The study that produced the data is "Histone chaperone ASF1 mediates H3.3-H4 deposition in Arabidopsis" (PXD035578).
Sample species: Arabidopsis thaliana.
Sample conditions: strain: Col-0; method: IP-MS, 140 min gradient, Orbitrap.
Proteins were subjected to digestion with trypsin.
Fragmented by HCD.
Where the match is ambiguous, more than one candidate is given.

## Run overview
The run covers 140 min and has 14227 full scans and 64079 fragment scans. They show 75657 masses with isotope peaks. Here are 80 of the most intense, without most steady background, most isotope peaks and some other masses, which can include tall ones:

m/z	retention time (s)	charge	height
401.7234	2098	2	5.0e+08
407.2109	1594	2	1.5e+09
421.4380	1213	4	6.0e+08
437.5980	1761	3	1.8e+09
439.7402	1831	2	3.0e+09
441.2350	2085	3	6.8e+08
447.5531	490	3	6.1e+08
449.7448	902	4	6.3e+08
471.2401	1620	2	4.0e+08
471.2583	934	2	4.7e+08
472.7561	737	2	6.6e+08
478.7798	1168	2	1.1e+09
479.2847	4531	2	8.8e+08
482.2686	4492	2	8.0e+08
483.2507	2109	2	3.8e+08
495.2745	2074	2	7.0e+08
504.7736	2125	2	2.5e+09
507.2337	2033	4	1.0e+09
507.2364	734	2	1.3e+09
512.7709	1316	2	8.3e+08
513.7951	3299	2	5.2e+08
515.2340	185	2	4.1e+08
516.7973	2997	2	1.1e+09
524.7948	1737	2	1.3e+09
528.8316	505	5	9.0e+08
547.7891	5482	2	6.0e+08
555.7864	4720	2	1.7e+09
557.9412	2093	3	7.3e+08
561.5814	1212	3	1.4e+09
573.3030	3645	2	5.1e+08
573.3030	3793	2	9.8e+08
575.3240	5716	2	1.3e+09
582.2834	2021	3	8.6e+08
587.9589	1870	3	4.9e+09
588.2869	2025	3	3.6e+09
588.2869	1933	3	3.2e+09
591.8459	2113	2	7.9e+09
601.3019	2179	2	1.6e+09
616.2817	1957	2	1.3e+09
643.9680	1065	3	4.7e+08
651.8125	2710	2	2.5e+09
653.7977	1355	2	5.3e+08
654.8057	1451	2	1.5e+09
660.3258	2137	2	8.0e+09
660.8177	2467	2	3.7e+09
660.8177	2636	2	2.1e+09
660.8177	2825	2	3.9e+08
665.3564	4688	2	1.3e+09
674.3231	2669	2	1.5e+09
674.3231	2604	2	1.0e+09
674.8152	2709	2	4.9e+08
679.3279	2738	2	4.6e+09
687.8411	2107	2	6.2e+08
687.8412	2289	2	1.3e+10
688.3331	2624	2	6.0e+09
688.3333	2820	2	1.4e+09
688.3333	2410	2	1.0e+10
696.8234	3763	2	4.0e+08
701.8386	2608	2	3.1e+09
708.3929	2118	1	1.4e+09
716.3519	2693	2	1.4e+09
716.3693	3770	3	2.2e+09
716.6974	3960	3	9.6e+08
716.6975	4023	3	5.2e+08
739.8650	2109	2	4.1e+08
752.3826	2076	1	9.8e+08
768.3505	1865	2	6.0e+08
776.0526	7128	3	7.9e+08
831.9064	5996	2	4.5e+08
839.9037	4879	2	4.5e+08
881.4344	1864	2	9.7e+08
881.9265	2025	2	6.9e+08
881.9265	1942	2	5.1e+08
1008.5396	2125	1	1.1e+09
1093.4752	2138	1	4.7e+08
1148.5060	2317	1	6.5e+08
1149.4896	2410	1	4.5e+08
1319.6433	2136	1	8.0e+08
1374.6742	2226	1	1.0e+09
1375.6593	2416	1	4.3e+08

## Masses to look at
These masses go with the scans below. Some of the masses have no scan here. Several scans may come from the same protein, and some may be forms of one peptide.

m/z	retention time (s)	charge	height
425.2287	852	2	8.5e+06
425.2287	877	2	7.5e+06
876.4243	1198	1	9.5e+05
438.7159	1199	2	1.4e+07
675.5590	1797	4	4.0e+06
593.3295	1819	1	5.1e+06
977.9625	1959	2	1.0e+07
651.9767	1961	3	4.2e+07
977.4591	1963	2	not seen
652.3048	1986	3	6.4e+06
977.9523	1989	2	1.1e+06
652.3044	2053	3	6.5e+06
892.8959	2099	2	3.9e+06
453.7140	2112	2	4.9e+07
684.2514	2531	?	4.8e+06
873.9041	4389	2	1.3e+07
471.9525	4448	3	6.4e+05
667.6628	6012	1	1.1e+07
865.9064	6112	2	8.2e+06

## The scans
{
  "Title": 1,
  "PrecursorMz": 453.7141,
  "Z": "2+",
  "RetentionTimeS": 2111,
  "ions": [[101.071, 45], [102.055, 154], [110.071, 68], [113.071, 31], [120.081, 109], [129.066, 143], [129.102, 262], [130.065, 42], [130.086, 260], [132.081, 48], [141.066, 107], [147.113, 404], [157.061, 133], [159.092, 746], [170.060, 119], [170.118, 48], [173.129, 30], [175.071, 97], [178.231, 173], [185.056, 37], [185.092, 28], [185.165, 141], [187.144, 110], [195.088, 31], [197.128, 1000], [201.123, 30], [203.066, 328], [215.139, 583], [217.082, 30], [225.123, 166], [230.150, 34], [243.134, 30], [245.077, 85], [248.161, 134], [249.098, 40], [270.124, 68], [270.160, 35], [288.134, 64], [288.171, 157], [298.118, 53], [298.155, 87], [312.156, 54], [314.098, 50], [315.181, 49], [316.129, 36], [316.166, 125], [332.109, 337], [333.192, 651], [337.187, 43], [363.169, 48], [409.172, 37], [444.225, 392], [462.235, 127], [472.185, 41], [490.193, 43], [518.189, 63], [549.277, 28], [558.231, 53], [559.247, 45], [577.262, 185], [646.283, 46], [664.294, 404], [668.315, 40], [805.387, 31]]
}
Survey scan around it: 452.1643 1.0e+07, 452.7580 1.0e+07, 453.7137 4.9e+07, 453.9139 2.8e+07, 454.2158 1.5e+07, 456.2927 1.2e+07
Fragment assignments:
147.113	y1
333.192	y2
462.235	y3
577.262	y4
664.294	y5
243.134	b2
129.102	y1-18
130.086	y1-17
315.181	y2-18
316.166	y2-17
444.225	y3-18
559.247	y4-18
646.283	y5-18
225.123	b2-18
312.156	b3-18
102.055	a1
215.139	a2
173.129	internal LS-28
175.071	internal SD-28
185.056	internal SD-18
201.123	internal LS
203.066	internal SD
217.082	internal DE-28
245.077	internal DE
288.134	internal EW-28
298.118	internal EW-18
314.098	internal SDE-18
316.129	internal EW
332.109	internal SDE
518.189	internal SDEW
159.092	imm. W
Best match: ELSDEWK, probability 90%

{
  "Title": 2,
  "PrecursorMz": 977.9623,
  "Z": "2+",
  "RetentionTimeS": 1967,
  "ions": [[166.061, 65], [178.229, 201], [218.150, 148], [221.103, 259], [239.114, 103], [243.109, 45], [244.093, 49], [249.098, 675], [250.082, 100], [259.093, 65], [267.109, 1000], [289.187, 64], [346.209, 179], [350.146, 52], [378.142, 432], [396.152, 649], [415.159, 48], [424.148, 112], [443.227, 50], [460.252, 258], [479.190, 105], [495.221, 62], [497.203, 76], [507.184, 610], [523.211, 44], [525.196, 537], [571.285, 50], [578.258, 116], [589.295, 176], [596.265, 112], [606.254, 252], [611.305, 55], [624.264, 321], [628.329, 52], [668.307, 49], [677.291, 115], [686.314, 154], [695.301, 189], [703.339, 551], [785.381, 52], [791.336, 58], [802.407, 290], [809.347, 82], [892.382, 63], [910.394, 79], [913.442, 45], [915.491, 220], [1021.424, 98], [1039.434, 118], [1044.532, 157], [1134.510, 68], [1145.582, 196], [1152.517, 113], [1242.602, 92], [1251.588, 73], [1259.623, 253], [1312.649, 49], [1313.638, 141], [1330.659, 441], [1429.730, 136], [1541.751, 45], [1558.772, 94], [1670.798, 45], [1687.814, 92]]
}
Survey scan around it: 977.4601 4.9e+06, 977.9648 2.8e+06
Fragment assignments:
218.150	y2
289.187	y3
346.209	y4
460.252	y5
589.295	y6
703.339	y7
802.407	y8
915.491	y9
1044.532	y10
1145.582	y11
1259.623	y12
1330.659	y13
1429.730	y14
1558.772	y15
1687.814	y16
267.109	b2
396.152	b3
525.196	b4
624.264	b5
695.301	b6
809.347	b7
910.394	b8
1039.434	b9
1152.517	b10
1251.588	b11
443.227	y5-17
571.285	y6-18
686.314	y7-17
785.381	y8-17
1242.602	y12-17
1312.649	y13-18
1313.638	y13-17
1541.751	y15-17
1670.798	y16-17
249.098	b2-18
378.142	b3-18
507.184	b4-18
606.254	b5-18
677.291	b6-18
791.336	b7-18
892.382	b8-18
1021.424	b9-18
1134.510	b10-18
239.114	a2
497.203	a4
596.265	a5
243.109	internal NGA
244.093	internal NE
259.093	internal EE
415.159	internal NENG
495.221	internal HEEV
Best match: EHEEVANTELVNENGAAK at M+1, probability 99%

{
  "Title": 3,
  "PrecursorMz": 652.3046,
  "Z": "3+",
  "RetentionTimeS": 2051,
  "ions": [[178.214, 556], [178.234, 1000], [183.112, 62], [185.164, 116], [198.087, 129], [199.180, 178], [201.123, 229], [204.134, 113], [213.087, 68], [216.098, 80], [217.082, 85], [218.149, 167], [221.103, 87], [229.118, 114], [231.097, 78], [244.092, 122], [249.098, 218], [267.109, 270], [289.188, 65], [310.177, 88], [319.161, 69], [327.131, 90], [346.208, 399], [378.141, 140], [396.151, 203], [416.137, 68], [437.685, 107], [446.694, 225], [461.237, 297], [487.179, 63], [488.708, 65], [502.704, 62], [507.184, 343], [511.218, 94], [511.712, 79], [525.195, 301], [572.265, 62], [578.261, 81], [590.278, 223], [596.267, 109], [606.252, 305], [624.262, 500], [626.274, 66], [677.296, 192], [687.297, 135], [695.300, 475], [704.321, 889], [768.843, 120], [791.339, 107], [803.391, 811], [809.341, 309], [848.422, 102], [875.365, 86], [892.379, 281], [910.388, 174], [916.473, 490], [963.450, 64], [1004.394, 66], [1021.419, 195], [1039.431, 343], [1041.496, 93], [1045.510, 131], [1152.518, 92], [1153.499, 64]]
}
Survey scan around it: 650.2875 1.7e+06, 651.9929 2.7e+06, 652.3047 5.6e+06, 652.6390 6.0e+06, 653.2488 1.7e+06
Fragment assignments:
218.149	y2
289.188	y3
346.208	y4
461.237	y5
590.278	y6
704.321	y7
803.391	y8
916.473	y9
1045.510	y10
267.109	b2
396.151	b3
525.195	b4
624.262	b5
695.300	b6
809.341	b7
910.388	b8
1039.431	b9
1152.518	b10
201.123	y2-17
572.265	y6-18
687.297	y7-17
249.098	b2-18
378.141	b3-18
507.184	b4-18
606.252	b5-18
791.339	b7-18
892.379	b8-18
446.694	b8-18^2+
1021.419	b9-18
511.218	b9-18^2+
511.712	b9-17^2+
596.267	a5
198.087	internal NT-18
213.087	internal TE-18
216.098	internal NT
229.118	internal EV
231.097	internal TE
244.092	internal NE
Best match: EHEEVANTELVNEN[Deamidated]GAAK, probability 99%

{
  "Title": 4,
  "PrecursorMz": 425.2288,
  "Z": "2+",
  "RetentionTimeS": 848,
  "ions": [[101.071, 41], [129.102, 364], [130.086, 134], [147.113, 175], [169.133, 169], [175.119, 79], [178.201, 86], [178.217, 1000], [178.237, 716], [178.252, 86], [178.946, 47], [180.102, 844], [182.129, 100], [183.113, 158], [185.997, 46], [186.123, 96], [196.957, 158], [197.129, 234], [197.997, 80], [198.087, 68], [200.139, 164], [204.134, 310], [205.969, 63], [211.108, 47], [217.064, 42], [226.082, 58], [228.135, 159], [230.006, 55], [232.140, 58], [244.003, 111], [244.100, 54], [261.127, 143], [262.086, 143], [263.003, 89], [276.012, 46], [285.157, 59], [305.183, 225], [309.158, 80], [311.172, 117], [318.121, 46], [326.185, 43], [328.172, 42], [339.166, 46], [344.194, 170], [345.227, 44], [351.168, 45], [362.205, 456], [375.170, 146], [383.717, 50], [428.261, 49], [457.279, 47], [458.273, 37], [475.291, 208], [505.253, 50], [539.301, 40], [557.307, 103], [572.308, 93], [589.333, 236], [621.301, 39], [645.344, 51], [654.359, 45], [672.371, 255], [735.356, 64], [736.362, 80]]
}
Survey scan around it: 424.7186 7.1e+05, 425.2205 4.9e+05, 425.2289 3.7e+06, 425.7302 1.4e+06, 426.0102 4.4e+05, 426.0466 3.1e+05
Fragment assignments:
147.113	y1
204.134	y2
305.183	y3
362.205	y4
475.291	y5
589.333	y6
736.362	y7
261.127	b2
375.170	b3
129.102	y1-18
130.086	y1-17
186.123	y2-18
344.194	y4-18
457.279	y5-18
572.308	y6-17
672.371	y7-64
197.129	b2-64
311.172	b3-64
285.157	internal NLG
Best match: LM[Oxidation]NLGTGK, probability 99%

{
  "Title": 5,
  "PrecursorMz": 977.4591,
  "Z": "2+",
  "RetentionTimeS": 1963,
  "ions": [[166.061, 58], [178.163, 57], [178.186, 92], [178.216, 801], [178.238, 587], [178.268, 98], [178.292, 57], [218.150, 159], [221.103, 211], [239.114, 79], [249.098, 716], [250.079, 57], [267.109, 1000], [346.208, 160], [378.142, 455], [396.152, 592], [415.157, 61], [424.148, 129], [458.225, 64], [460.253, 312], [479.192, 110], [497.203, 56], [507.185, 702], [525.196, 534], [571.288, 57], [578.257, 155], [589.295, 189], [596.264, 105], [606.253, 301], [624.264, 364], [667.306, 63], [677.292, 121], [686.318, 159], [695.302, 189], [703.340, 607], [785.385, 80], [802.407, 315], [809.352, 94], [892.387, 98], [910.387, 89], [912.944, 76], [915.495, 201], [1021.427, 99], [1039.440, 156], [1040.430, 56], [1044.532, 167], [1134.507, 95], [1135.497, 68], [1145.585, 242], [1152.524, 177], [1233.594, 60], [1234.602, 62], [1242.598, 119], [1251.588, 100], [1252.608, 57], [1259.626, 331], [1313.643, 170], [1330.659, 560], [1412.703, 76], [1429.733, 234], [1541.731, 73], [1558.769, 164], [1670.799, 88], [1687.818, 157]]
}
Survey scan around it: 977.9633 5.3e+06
Compared with scan 3, this peptide measures about 0.99 Da lighter. The peaks in common include that scan's b5, b6, b7, b8, b9, b10, y2 and y4. Moved by the same mass: scan 3's y5 to 460.253, y6 to 589.295, y7 to 703.340, y8 to 802.407, y9 to 915.495.
Fragment assignments:
218.150	y2
346.208	y4
460.253	y5
589.295	y6
703.340	y7
802.407	y8
915.495	y9
1044.532	y10
1145.585	y11
1259.626	y12
1330.659	y13
1429.733	y14
1558.769	y15
1687.818	y16
912.944	y17^2+
267.109	b2
396.152	b3
525.196	b4
624.264	b5
695.302	b6
809.352	b7
910.387	b8
1039.440	b9
1152.524	b10
1251.588	b11
571.288	y6-18
686.318	y7-17
785.385	y8-17
1242.598	y12-17
1313.643	y13-17
1412.703	y14-17
1541.731	y15-17
1670.799	y16-17
249.098	b2-18
378.142	b3-18
507.185	b4-18
606.253	b5-18
677.292	b6-18
892.387	b8-18
1021.427	b9-18
1134.507	b10-18
1135.497	b10-17
239.114	a2
497.203	a4
667.306	a6
415.157	internal NENG
458.225	internal NTEL
Best match: EHEEVANTELVNENGAAK, probability 99%

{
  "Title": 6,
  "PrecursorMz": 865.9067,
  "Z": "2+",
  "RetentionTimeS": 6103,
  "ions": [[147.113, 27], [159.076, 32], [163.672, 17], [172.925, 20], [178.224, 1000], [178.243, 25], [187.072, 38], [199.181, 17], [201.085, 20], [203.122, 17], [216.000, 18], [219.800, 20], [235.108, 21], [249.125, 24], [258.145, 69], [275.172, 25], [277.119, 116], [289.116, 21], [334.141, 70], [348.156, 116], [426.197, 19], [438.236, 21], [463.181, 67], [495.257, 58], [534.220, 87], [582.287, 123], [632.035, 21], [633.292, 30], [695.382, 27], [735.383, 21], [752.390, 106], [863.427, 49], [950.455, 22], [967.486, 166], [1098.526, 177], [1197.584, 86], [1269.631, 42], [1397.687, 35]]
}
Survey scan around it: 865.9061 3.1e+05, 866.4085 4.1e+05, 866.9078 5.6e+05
Fragment assignments:
147.113	y1
275.172	y2
438.236	y3
495.257	y4
582.287	y5
695.382	y6
752.390	y7
967.486	y9
1098.526	y10
1197.584	y11
1397.687	y13
187.072	b2
334.141	b3
463.181	b4
534.220	b5
633.292	b6
258.145	y2-17
863.427	y8-17
950.455	y9-17
159.076	a2
201.085	internal EA
249.125	internal FE-28
277.119	internal FE
348.156	internal AFE
Best match: DAFEAVMSQGLSGYQK, probability 99%

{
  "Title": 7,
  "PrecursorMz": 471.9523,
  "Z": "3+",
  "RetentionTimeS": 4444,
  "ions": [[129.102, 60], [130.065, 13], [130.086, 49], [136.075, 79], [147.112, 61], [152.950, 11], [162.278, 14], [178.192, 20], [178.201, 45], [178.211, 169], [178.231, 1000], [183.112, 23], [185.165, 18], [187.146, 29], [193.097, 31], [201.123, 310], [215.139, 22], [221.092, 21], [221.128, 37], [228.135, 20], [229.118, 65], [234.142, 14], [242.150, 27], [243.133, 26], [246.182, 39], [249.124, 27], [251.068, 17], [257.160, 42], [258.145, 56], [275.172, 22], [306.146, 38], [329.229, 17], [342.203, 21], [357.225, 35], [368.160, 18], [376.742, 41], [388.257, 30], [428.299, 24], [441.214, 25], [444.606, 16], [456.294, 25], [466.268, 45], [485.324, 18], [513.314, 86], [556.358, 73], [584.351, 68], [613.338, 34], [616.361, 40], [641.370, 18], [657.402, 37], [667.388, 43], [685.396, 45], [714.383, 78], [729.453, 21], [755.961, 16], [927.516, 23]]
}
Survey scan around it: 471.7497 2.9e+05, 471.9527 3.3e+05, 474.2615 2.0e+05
Fragment assignments:
147.112	y1
275.172	y2
388.257	y3
616.361	y5
729.453	y6
357.225	b3
456.294	b4
513.314	b5
257.160	b5^2+
584.351	b6
685.396	b7
927.516	b9
129.102	y1-18
130.086	y1-17
258.145	y2-17
667.388	b7-18
329.229	a3
428.299	a4
556.358	a6
657.402	a7
466.268	precursor-17^3+
228.135	internal VGA
342.203	internal LEV
Best match: RSIVGATLEVIQK, probability 99%

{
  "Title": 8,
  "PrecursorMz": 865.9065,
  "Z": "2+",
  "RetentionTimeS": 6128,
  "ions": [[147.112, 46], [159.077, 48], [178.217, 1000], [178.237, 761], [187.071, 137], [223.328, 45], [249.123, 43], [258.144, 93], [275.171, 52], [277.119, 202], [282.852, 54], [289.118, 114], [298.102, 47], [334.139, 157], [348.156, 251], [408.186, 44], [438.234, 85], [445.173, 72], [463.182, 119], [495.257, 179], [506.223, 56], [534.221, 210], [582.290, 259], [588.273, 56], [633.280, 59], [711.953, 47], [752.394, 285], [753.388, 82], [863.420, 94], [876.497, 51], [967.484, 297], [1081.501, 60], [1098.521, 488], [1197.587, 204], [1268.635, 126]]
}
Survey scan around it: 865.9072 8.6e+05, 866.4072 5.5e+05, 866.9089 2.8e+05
Same precursor as scan 6 and at about the same time. The peaks in common include scan 6's y2, y3, y4, y5, y7, y9, y10 and y11.
Fragment assignments:
147.112	y1
275.171	y2
438.234	y3
495.257	y4
582.290	y5
752.394	y7
967.484	y9
1098.521	y10
1197.587	y11
1268.635	y12
187.071	b2
334.139	b3
463.182	b4
534.221	b5
633.280	b6
258.144	y2-17
863.420	y8-17
1081.501	y10-17
445.173	b4-18
159.077	a2
506.223	a5
249.123	internal FE-28
277.119	internal FE
348.156	internal AFE
Best match: DAFEAVMSQGLSGYQK, probability 99%

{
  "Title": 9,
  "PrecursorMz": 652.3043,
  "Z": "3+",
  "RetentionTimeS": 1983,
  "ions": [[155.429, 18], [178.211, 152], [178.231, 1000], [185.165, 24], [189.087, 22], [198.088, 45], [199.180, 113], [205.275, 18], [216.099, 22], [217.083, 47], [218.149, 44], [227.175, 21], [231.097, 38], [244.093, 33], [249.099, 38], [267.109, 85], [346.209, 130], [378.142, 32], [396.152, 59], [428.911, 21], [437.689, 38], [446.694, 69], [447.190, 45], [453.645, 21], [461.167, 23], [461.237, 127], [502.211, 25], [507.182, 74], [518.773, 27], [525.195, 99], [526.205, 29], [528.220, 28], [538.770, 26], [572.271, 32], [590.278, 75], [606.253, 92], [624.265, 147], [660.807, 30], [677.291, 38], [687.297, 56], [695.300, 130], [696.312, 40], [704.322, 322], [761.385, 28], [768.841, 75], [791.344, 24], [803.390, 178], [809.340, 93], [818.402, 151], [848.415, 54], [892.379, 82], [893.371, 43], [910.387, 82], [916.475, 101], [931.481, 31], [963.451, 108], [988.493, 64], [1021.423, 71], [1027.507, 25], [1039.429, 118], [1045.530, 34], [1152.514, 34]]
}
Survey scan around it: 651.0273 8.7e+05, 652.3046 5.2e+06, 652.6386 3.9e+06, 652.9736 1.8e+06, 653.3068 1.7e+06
The same precursor as scan 3. Shared peaks include that scan's y2, y4, y5, y6, y7, y8, y9 and y10.
Fragment assignments:
218.149	y2
346.209	y4
461.237	y5
590.278	y6
704.322	y7
803.390	y8
916.475	y9
1045.530	y10
267.109	b2
396.152	b3
525.195	b4
624.265	b5
695.300	b6
809.340	b7
910.387	b8
1039.429	b9
1152.514	b10
572.271	y6-18
687.297	y7-17
1027.507	y10-18
249.099	b2-18
378.142	b3-18
507.182	b4-18
606.253	b5-18
677.291	b6-18
791.344	b7-18
892.379	b8-18
893.371	b8-17
446.694	b8-18^2+
447.190	b8-17^2+
1021.423	b9-18
198.088	internal NT-18
216.099	internal NT
231.097	internal TE
244.093	internal NE
Best match: EHEEVANTELVNEN[Deamidated]GAAK, probability 99%

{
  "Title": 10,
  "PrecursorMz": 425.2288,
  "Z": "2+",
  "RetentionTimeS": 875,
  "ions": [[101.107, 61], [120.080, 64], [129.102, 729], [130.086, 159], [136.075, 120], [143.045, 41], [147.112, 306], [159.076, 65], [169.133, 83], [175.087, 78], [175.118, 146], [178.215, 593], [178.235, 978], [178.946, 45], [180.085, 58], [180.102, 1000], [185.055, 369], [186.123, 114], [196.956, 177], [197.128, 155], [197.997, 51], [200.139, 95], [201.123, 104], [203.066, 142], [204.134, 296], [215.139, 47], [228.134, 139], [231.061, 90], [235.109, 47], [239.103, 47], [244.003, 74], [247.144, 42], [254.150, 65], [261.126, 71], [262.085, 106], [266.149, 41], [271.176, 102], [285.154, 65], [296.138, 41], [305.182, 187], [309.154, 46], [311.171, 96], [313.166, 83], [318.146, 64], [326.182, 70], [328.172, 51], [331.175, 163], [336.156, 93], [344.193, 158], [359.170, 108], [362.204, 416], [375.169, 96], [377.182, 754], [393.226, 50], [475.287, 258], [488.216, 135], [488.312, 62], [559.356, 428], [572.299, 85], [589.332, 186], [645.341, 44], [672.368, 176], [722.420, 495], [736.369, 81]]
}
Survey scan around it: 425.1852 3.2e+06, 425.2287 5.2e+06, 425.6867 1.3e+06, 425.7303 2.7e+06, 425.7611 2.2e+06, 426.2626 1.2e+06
The same precursor as scan 4 and at about the same time. Recurring here: scan 4's b3, y1, y2, y3, y4, y5, y6 and y7.
Fragment assignments:
147.112	y1
204.134	y2
305.182	y3
362.204	y4
475.287	y5
589.332	y6
736.369	y7
261.126	b2
375.169	b3
129.102	y1-18
130.086	y1-17
186.123	y2-18
344.193	y4-18
572.299	y6-17
672.368	y7-64
197.128	b2-64
311.171	b3-64
393.226	precursor-64^2+
285.154	internal NLG
101.107	imm. K
Best match: LM[Oxidation]NLGTGK, probability 99%

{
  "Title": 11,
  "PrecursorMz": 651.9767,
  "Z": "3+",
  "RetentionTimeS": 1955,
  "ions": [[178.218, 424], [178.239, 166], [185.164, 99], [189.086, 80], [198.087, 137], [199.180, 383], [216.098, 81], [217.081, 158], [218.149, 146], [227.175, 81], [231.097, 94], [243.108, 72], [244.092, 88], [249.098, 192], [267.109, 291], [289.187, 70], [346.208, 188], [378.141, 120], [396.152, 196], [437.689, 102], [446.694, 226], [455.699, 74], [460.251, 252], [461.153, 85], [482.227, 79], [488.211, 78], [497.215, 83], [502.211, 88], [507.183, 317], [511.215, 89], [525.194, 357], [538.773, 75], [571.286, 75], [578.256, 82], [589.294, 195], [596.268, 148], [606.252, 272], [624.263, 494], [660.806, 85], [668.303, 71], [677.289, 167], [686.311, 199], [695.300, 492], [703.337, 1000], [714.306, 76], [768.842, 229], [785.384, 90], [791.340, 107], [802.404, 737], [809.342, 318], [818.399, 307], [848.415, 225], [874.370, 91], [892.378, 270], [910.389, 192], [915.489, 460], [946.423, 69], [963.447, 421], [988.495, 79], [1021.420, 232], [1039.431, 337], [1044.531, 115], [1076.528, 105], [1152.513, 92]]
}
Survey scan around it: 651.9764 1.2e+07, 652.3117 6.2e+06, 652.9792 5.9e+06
The same neutral mass as scan 5, in a different charge state and at about the same time. Shared peaks include scan 5's y2, y4, y5, y6, y7, y8, y9 and y10.
Fragment assignments:
218.149	y2
289.187	y3
346.208	y4
460.251	y5
589.294	y6
703.337	y7
802.404	y8
915.489	y9
1044.531	y10
267.109	b2
396.152	b3
525.194	b4
624.263	b5
695.300	b6
809.342	b7
910.389	b8
455.699	b8^2+
1039.431	b9
1152.513	b10
571.286	y6-18
686.311	y7-17
785.384	y8-17
249.098	b2-18
378.141	b3-18
507.183	b4-18
606.252	b5-18
677.289	b6-18
892.378	b8-18
446.694	b8-18^2+
1021.420	b9-18
511.215	b9-18^2+
596.268	a5
198.087	internal NT-18
216.098	internal NT
231.097	internal TE
243.108	internal NGA
244.092	internal NE
Best match: EHEEVANTELVNENGAAK, probability 99%

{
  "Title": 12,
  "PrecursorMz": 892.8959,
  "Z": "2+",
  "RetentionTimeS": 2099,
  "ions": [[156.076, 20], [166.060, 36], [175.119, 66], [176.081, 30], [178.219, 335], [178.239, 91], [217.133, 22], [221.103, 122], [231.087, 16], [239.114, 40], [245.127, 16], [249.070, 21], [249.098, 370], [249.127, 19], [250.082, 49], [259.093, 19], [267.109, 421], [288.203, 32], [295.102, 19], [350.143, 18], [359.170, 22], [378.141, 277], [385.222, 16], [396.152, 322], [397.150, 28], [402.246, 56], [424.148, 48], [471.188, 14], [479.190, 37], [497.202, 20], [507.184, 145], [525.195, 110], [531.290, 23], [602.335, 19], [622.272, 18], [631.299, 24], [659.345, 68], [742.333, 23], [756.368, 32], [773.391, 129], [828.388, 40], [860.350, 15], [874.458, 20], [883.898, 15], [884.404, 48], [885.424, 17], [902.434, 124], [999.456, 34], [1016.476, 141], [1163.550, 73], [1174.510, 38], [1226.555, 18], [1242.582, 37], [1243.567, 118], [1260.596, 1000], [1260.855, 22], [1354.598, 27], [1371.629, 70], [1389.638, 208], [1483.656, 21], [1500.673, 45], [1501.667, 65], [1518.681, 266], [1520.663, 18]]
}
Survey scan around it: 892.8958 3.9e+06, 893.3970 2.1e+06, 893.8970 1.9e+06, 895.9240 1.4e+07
Fragment assignments:
175.119	y1
288.203	y2
402.246	y3
531.290	y4
659.345	y6
773.391	y7
902.434	y8
1016.476	y9
1163.550	y10
1260.596	y11
1389.638	y12
1518.681	y13
267.109	b2
396.152	b3
525.195	b4
385.222	y3-17
756.368	y7-17
999.456	y9-17
1242.582	y11-18
1243.567	y11-17
1371.629	y12-18
1500.673	y13-18
1501.667	y13-17
249.098	b2-18
378.141	b3-18
507.184	b4-18
239.114	a2
497.202	a4
883.898	precursor-18^2+
217.133	internal PF-28
245.127	internal PF
259.093	internal EE
359.170	internal PFN
Best match: EHEEPFNENGAENIR, probability 99%

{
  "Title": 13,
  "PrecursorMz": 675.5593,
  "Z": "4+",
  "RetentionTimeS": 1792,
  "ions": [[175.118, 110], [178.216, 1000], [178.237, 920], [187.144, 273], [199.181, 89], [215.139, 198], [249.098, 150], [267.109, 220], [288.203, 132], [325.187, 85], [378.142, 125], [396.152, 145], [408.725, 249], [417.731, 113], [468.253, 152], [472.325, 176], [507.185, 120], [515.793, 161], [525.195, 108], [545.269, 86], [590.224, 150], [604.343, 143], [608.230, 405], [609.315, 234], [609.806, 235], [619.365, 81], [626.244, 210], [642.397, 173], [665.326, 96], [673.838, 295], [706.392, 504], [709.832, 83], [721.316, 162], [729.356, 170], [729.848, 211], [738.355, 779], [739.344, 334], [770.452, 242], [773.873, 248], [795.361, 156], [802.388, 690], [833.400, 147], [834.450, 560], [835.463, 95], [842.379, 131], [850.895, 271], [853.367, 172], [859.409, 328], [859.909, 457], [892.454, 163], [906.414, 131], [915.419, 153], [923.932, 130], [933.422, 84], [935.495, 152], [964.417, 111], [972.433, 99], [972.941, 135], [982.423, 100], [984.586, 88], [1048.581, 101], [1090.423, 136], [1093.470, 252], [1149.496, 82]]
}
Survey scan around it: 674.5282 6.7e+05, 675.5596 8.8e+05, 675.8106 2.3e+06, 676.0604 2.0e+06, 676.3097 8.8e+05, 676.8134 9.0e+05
Fragment assignments:
604.343	y5
609.315	y10^2+
673.838	y11^2+
738.355	y12^2+
773.873	y13^2+
802.388	y14^2+
859.409	y15^2+
923.932	y16^2+
267.109	b2
396.152	b3
525.195	b4
626.244	b5
853.367	b7
665.326	y11-17^2+
729.356	y12-18^2+
729.848	y12-17^2+
850.895	y15-17^2+
915.419	y16-17^2+
972.433	y17-17^2+
249.098	b2-18
378.142	b3-18
507.185	b4-18
608.230	b5-18
721.316	b6-18
187.144	internal TL-28
215.139	internal TL
859.909	y15^2+ 13C
972.941	y17-17^2+ 13C
Best match: EHEETLNENGAEEIRDNDETARK, probability 99%

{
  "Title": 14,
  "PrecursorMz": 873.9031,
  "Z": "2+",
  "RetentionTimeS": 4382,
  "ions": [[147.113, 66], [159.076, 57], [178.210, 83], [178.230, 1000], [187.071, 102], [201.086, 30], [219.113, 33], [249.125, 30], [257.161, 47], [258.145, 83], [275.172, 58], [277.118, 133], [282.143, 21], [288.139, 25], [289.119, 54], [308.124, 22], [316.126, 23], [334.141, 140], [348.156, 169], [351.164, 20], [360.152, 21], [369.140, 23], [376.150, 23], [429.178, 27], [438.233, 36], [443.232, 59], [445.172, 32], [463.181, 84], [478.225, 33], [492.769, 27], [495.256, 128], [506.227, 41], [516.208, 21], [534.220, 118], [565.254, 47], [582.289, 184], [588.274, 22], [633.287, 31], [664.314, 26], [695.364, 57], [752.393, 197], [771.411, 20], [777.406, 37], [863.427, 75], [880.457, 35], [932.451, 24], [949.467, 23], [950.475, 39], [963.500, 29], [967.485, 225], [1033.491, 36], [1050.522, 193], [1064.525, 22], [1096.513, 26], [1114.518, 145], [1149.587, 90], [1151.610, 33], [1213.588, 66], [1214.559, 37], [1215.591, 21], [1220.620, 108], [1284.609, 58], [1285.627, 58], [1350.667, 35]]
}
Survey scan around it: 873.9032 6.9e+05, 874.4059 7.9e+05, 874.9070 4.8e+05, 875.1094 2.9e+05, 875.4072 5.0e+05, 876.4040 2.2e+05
Against scan 6, this peptide measures about 15.99 Da heavier. Shared peaks include that scan's b6, y1, y2, y3, y4, y5, y7 and y9. Moved by the same mass: that scan's y10 to 1114.518, y11 to 1213.588.
Fragment assignments:
147.113	y1
275.172	y2
438.233	y3
495.256	y4
582.289	y5
752.393	y7
880.457	y8
967.485	y9
1114.518	y10
1213.588	y11
187.071	b2
334.141	b3
463.181	b4
534.220	b5
633.287	b6
257.161	y2-18
258.145	y2-17
478.225	y4-17
863.427	y8-17
949.467	y9-18
1050.522	y10-64
1096.513	y10-18
1149.587	y11-64
1220.620	y12-64
316.126	b3-18
445.172	b4-18
516.208	b5-18
159.076	a2
506.227	a5
201.086	internal EA
219.113	internal AF
249.125	internal FE-28
277.118	internal FE
308.124	internal SGY
348.156	internal AFE
Best match: DAFEAVM[Oxidation]SQGLSGYQK, probability 99%

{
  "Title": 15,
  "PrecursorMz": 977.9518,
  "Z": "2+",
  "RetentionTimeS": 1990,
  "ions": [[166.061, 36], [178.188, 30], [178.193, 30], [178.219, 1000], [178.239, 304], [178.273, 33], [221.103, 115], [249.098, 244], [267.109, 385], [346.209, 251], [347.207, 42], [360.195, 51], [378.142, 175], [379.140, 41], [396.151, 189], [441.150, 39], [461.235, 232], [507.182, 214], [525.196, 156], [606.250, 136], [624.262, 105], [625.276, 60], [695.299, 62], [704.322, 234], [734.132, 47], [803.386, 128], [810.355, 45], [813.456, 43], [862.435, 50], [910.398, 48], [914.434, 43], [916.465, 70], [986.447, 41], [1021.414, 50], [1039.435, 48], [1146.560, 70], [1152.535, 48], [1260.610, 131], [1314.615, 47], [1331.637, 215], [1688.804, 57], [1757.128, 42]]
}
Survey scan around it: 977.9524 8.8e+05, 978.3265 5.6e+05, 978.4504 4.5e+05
The same neutral mass as scan 9, in a different charge state and at about the same time. The peaks in common include that scan's b8, b9, b10, y4, y5, y7, y8 and y9.
Fragment assignments:
346.209	y4
461.235	y5
704.322	y7
803.386	y8
916.465	y9
1146.560	y11
1260.610	y12
1331.637	y13
1688.804	y16
267.109	b2
396.151	b3
525.196	b4
624.262	b5
695.299	b6
910.398	b8
1039.435	b9
1152.535	b10
1314.615	y13-17
249.098	b2-18
378.142	b3-18
507.182	b4-18
606.250	b5-18
1021.414	b9-18
Best match: EHEEVANTELVNEN[Deamidated]GAAK, probability 98%

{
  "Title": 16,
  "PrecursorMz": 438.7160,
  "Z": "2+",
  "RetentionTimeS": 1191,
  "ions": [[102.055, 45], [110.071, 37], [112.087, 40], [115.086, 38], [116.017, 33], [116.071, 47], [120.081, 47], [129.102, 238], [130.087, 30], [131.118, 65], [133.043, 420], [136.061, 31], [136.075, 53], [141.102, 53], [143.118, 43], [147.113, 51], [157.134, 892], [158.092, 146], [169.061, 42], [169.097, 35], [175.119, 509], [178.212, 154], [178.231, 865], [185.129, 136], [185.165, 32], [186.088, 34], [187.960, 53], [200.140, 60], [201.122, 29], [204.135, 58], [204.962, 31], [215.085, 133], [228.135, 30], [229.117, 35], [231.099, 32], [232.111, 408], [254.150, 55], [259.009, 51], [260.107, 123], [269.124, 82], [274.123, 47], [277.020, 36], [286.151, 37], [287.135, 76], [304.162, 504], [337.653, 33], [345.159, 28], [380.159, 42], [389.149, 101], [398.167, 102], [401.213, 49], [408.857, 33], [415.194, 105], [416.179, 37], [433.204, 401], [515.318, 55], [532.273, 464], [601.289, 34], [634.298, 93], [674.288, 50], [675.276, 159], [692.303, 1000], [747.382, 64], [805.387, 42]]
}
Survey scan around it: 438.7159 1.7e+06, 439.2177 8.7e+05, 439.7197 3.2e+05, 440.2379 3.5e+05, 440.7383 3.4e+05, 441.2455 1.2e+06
Fragment assignments:
175.119	y1
304.162	y2
433.204	y3
532.273	y4
692.303	y5
805.387	y6
185.129	b2
345.159	b3
158.092	y1-17
286.151	y2-18
287.135	y2-17
415.194	y3-18
416.179	y3-17
674.288	y5-18
675.276	y5-17
337.653	y5-18^2+
157.134	a2
201.122	internal VE-28
229.117	internal VE
232.111	internal C[Carbamidomethyl]V-28
260.107	internal C[Carbamidomethyl]V
274.123	internal LC[Carbamidomethyl]
389.149	internal C[Carbamidomethyl]VE
102.055	imm. E
112.087	imm. R-17
133.043	imm. C(cam)
Best match: ALC[Carbamidomethyl]VEER, probability 99%

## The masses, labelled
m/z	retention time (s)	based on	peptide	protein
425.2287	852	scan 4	LM[Oxidation]NLGTGK	GPL1 (or a close relative)
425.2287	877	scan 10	LM[Oxidation]NLGTGK	GPL1 (or a close relative)
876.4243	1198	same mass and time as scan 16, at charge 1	ALC[Carbamidomethyl]VEER	GPL1
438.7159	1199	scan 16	ALC[Carbamidomethyl]VEER	GPL1
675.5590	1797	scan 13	EHEETLNENGAEEIRDNDETARK	GPL1
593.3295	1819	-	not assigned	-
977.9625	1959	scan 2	EHEEVANTELVNENGAAK at M+1	GPL1
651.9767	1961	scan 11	EHEEVANTELVNENGAAK	GPL1
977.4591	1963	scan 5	EHEEVANTELVNENGAAK	GPL1
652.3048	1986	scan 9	EHEEVANTELVNEN[Deamidated]GAAK	GPL1
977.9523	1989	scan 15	EHEEVANTELVNEN[Deamidated]GAAK	GPL1
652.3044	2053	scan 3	EHEEVANTELVNEN[Deamidated]GAAK	GPL1
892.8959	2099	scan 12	EHEEPFNENGAENIR	GPL1
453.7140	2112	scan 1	ELSDEWK	GPL1 (or a close relative)
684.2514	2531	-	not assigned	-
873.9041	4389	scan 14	DAFEAVM[Oxidation]SQGLSGYQK	GPL1 (or a close relative)
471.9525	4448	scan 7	RSIVGATLEVIQK	RPL24B (or a close relative)
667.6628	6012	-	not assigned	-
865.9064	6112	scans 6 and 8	DAFEAVMSQGLSGYQK	GPL1 (or a close relative)

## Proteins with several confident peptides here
- Scans 1, 2, 3, 4, 5, 6, 8, 9, 10, 11, 12, 13, 14, 15 and 16: 7 peptides of GLABROUS1 enhancer-binding protein-like 1 (GPL1, Q8VYD2). These scans cover residues 205-227, 242-256, 278-295, 321-336, 343-350 and 353-366 of its 386 residues. 3 of the peptides could also come from a close relative.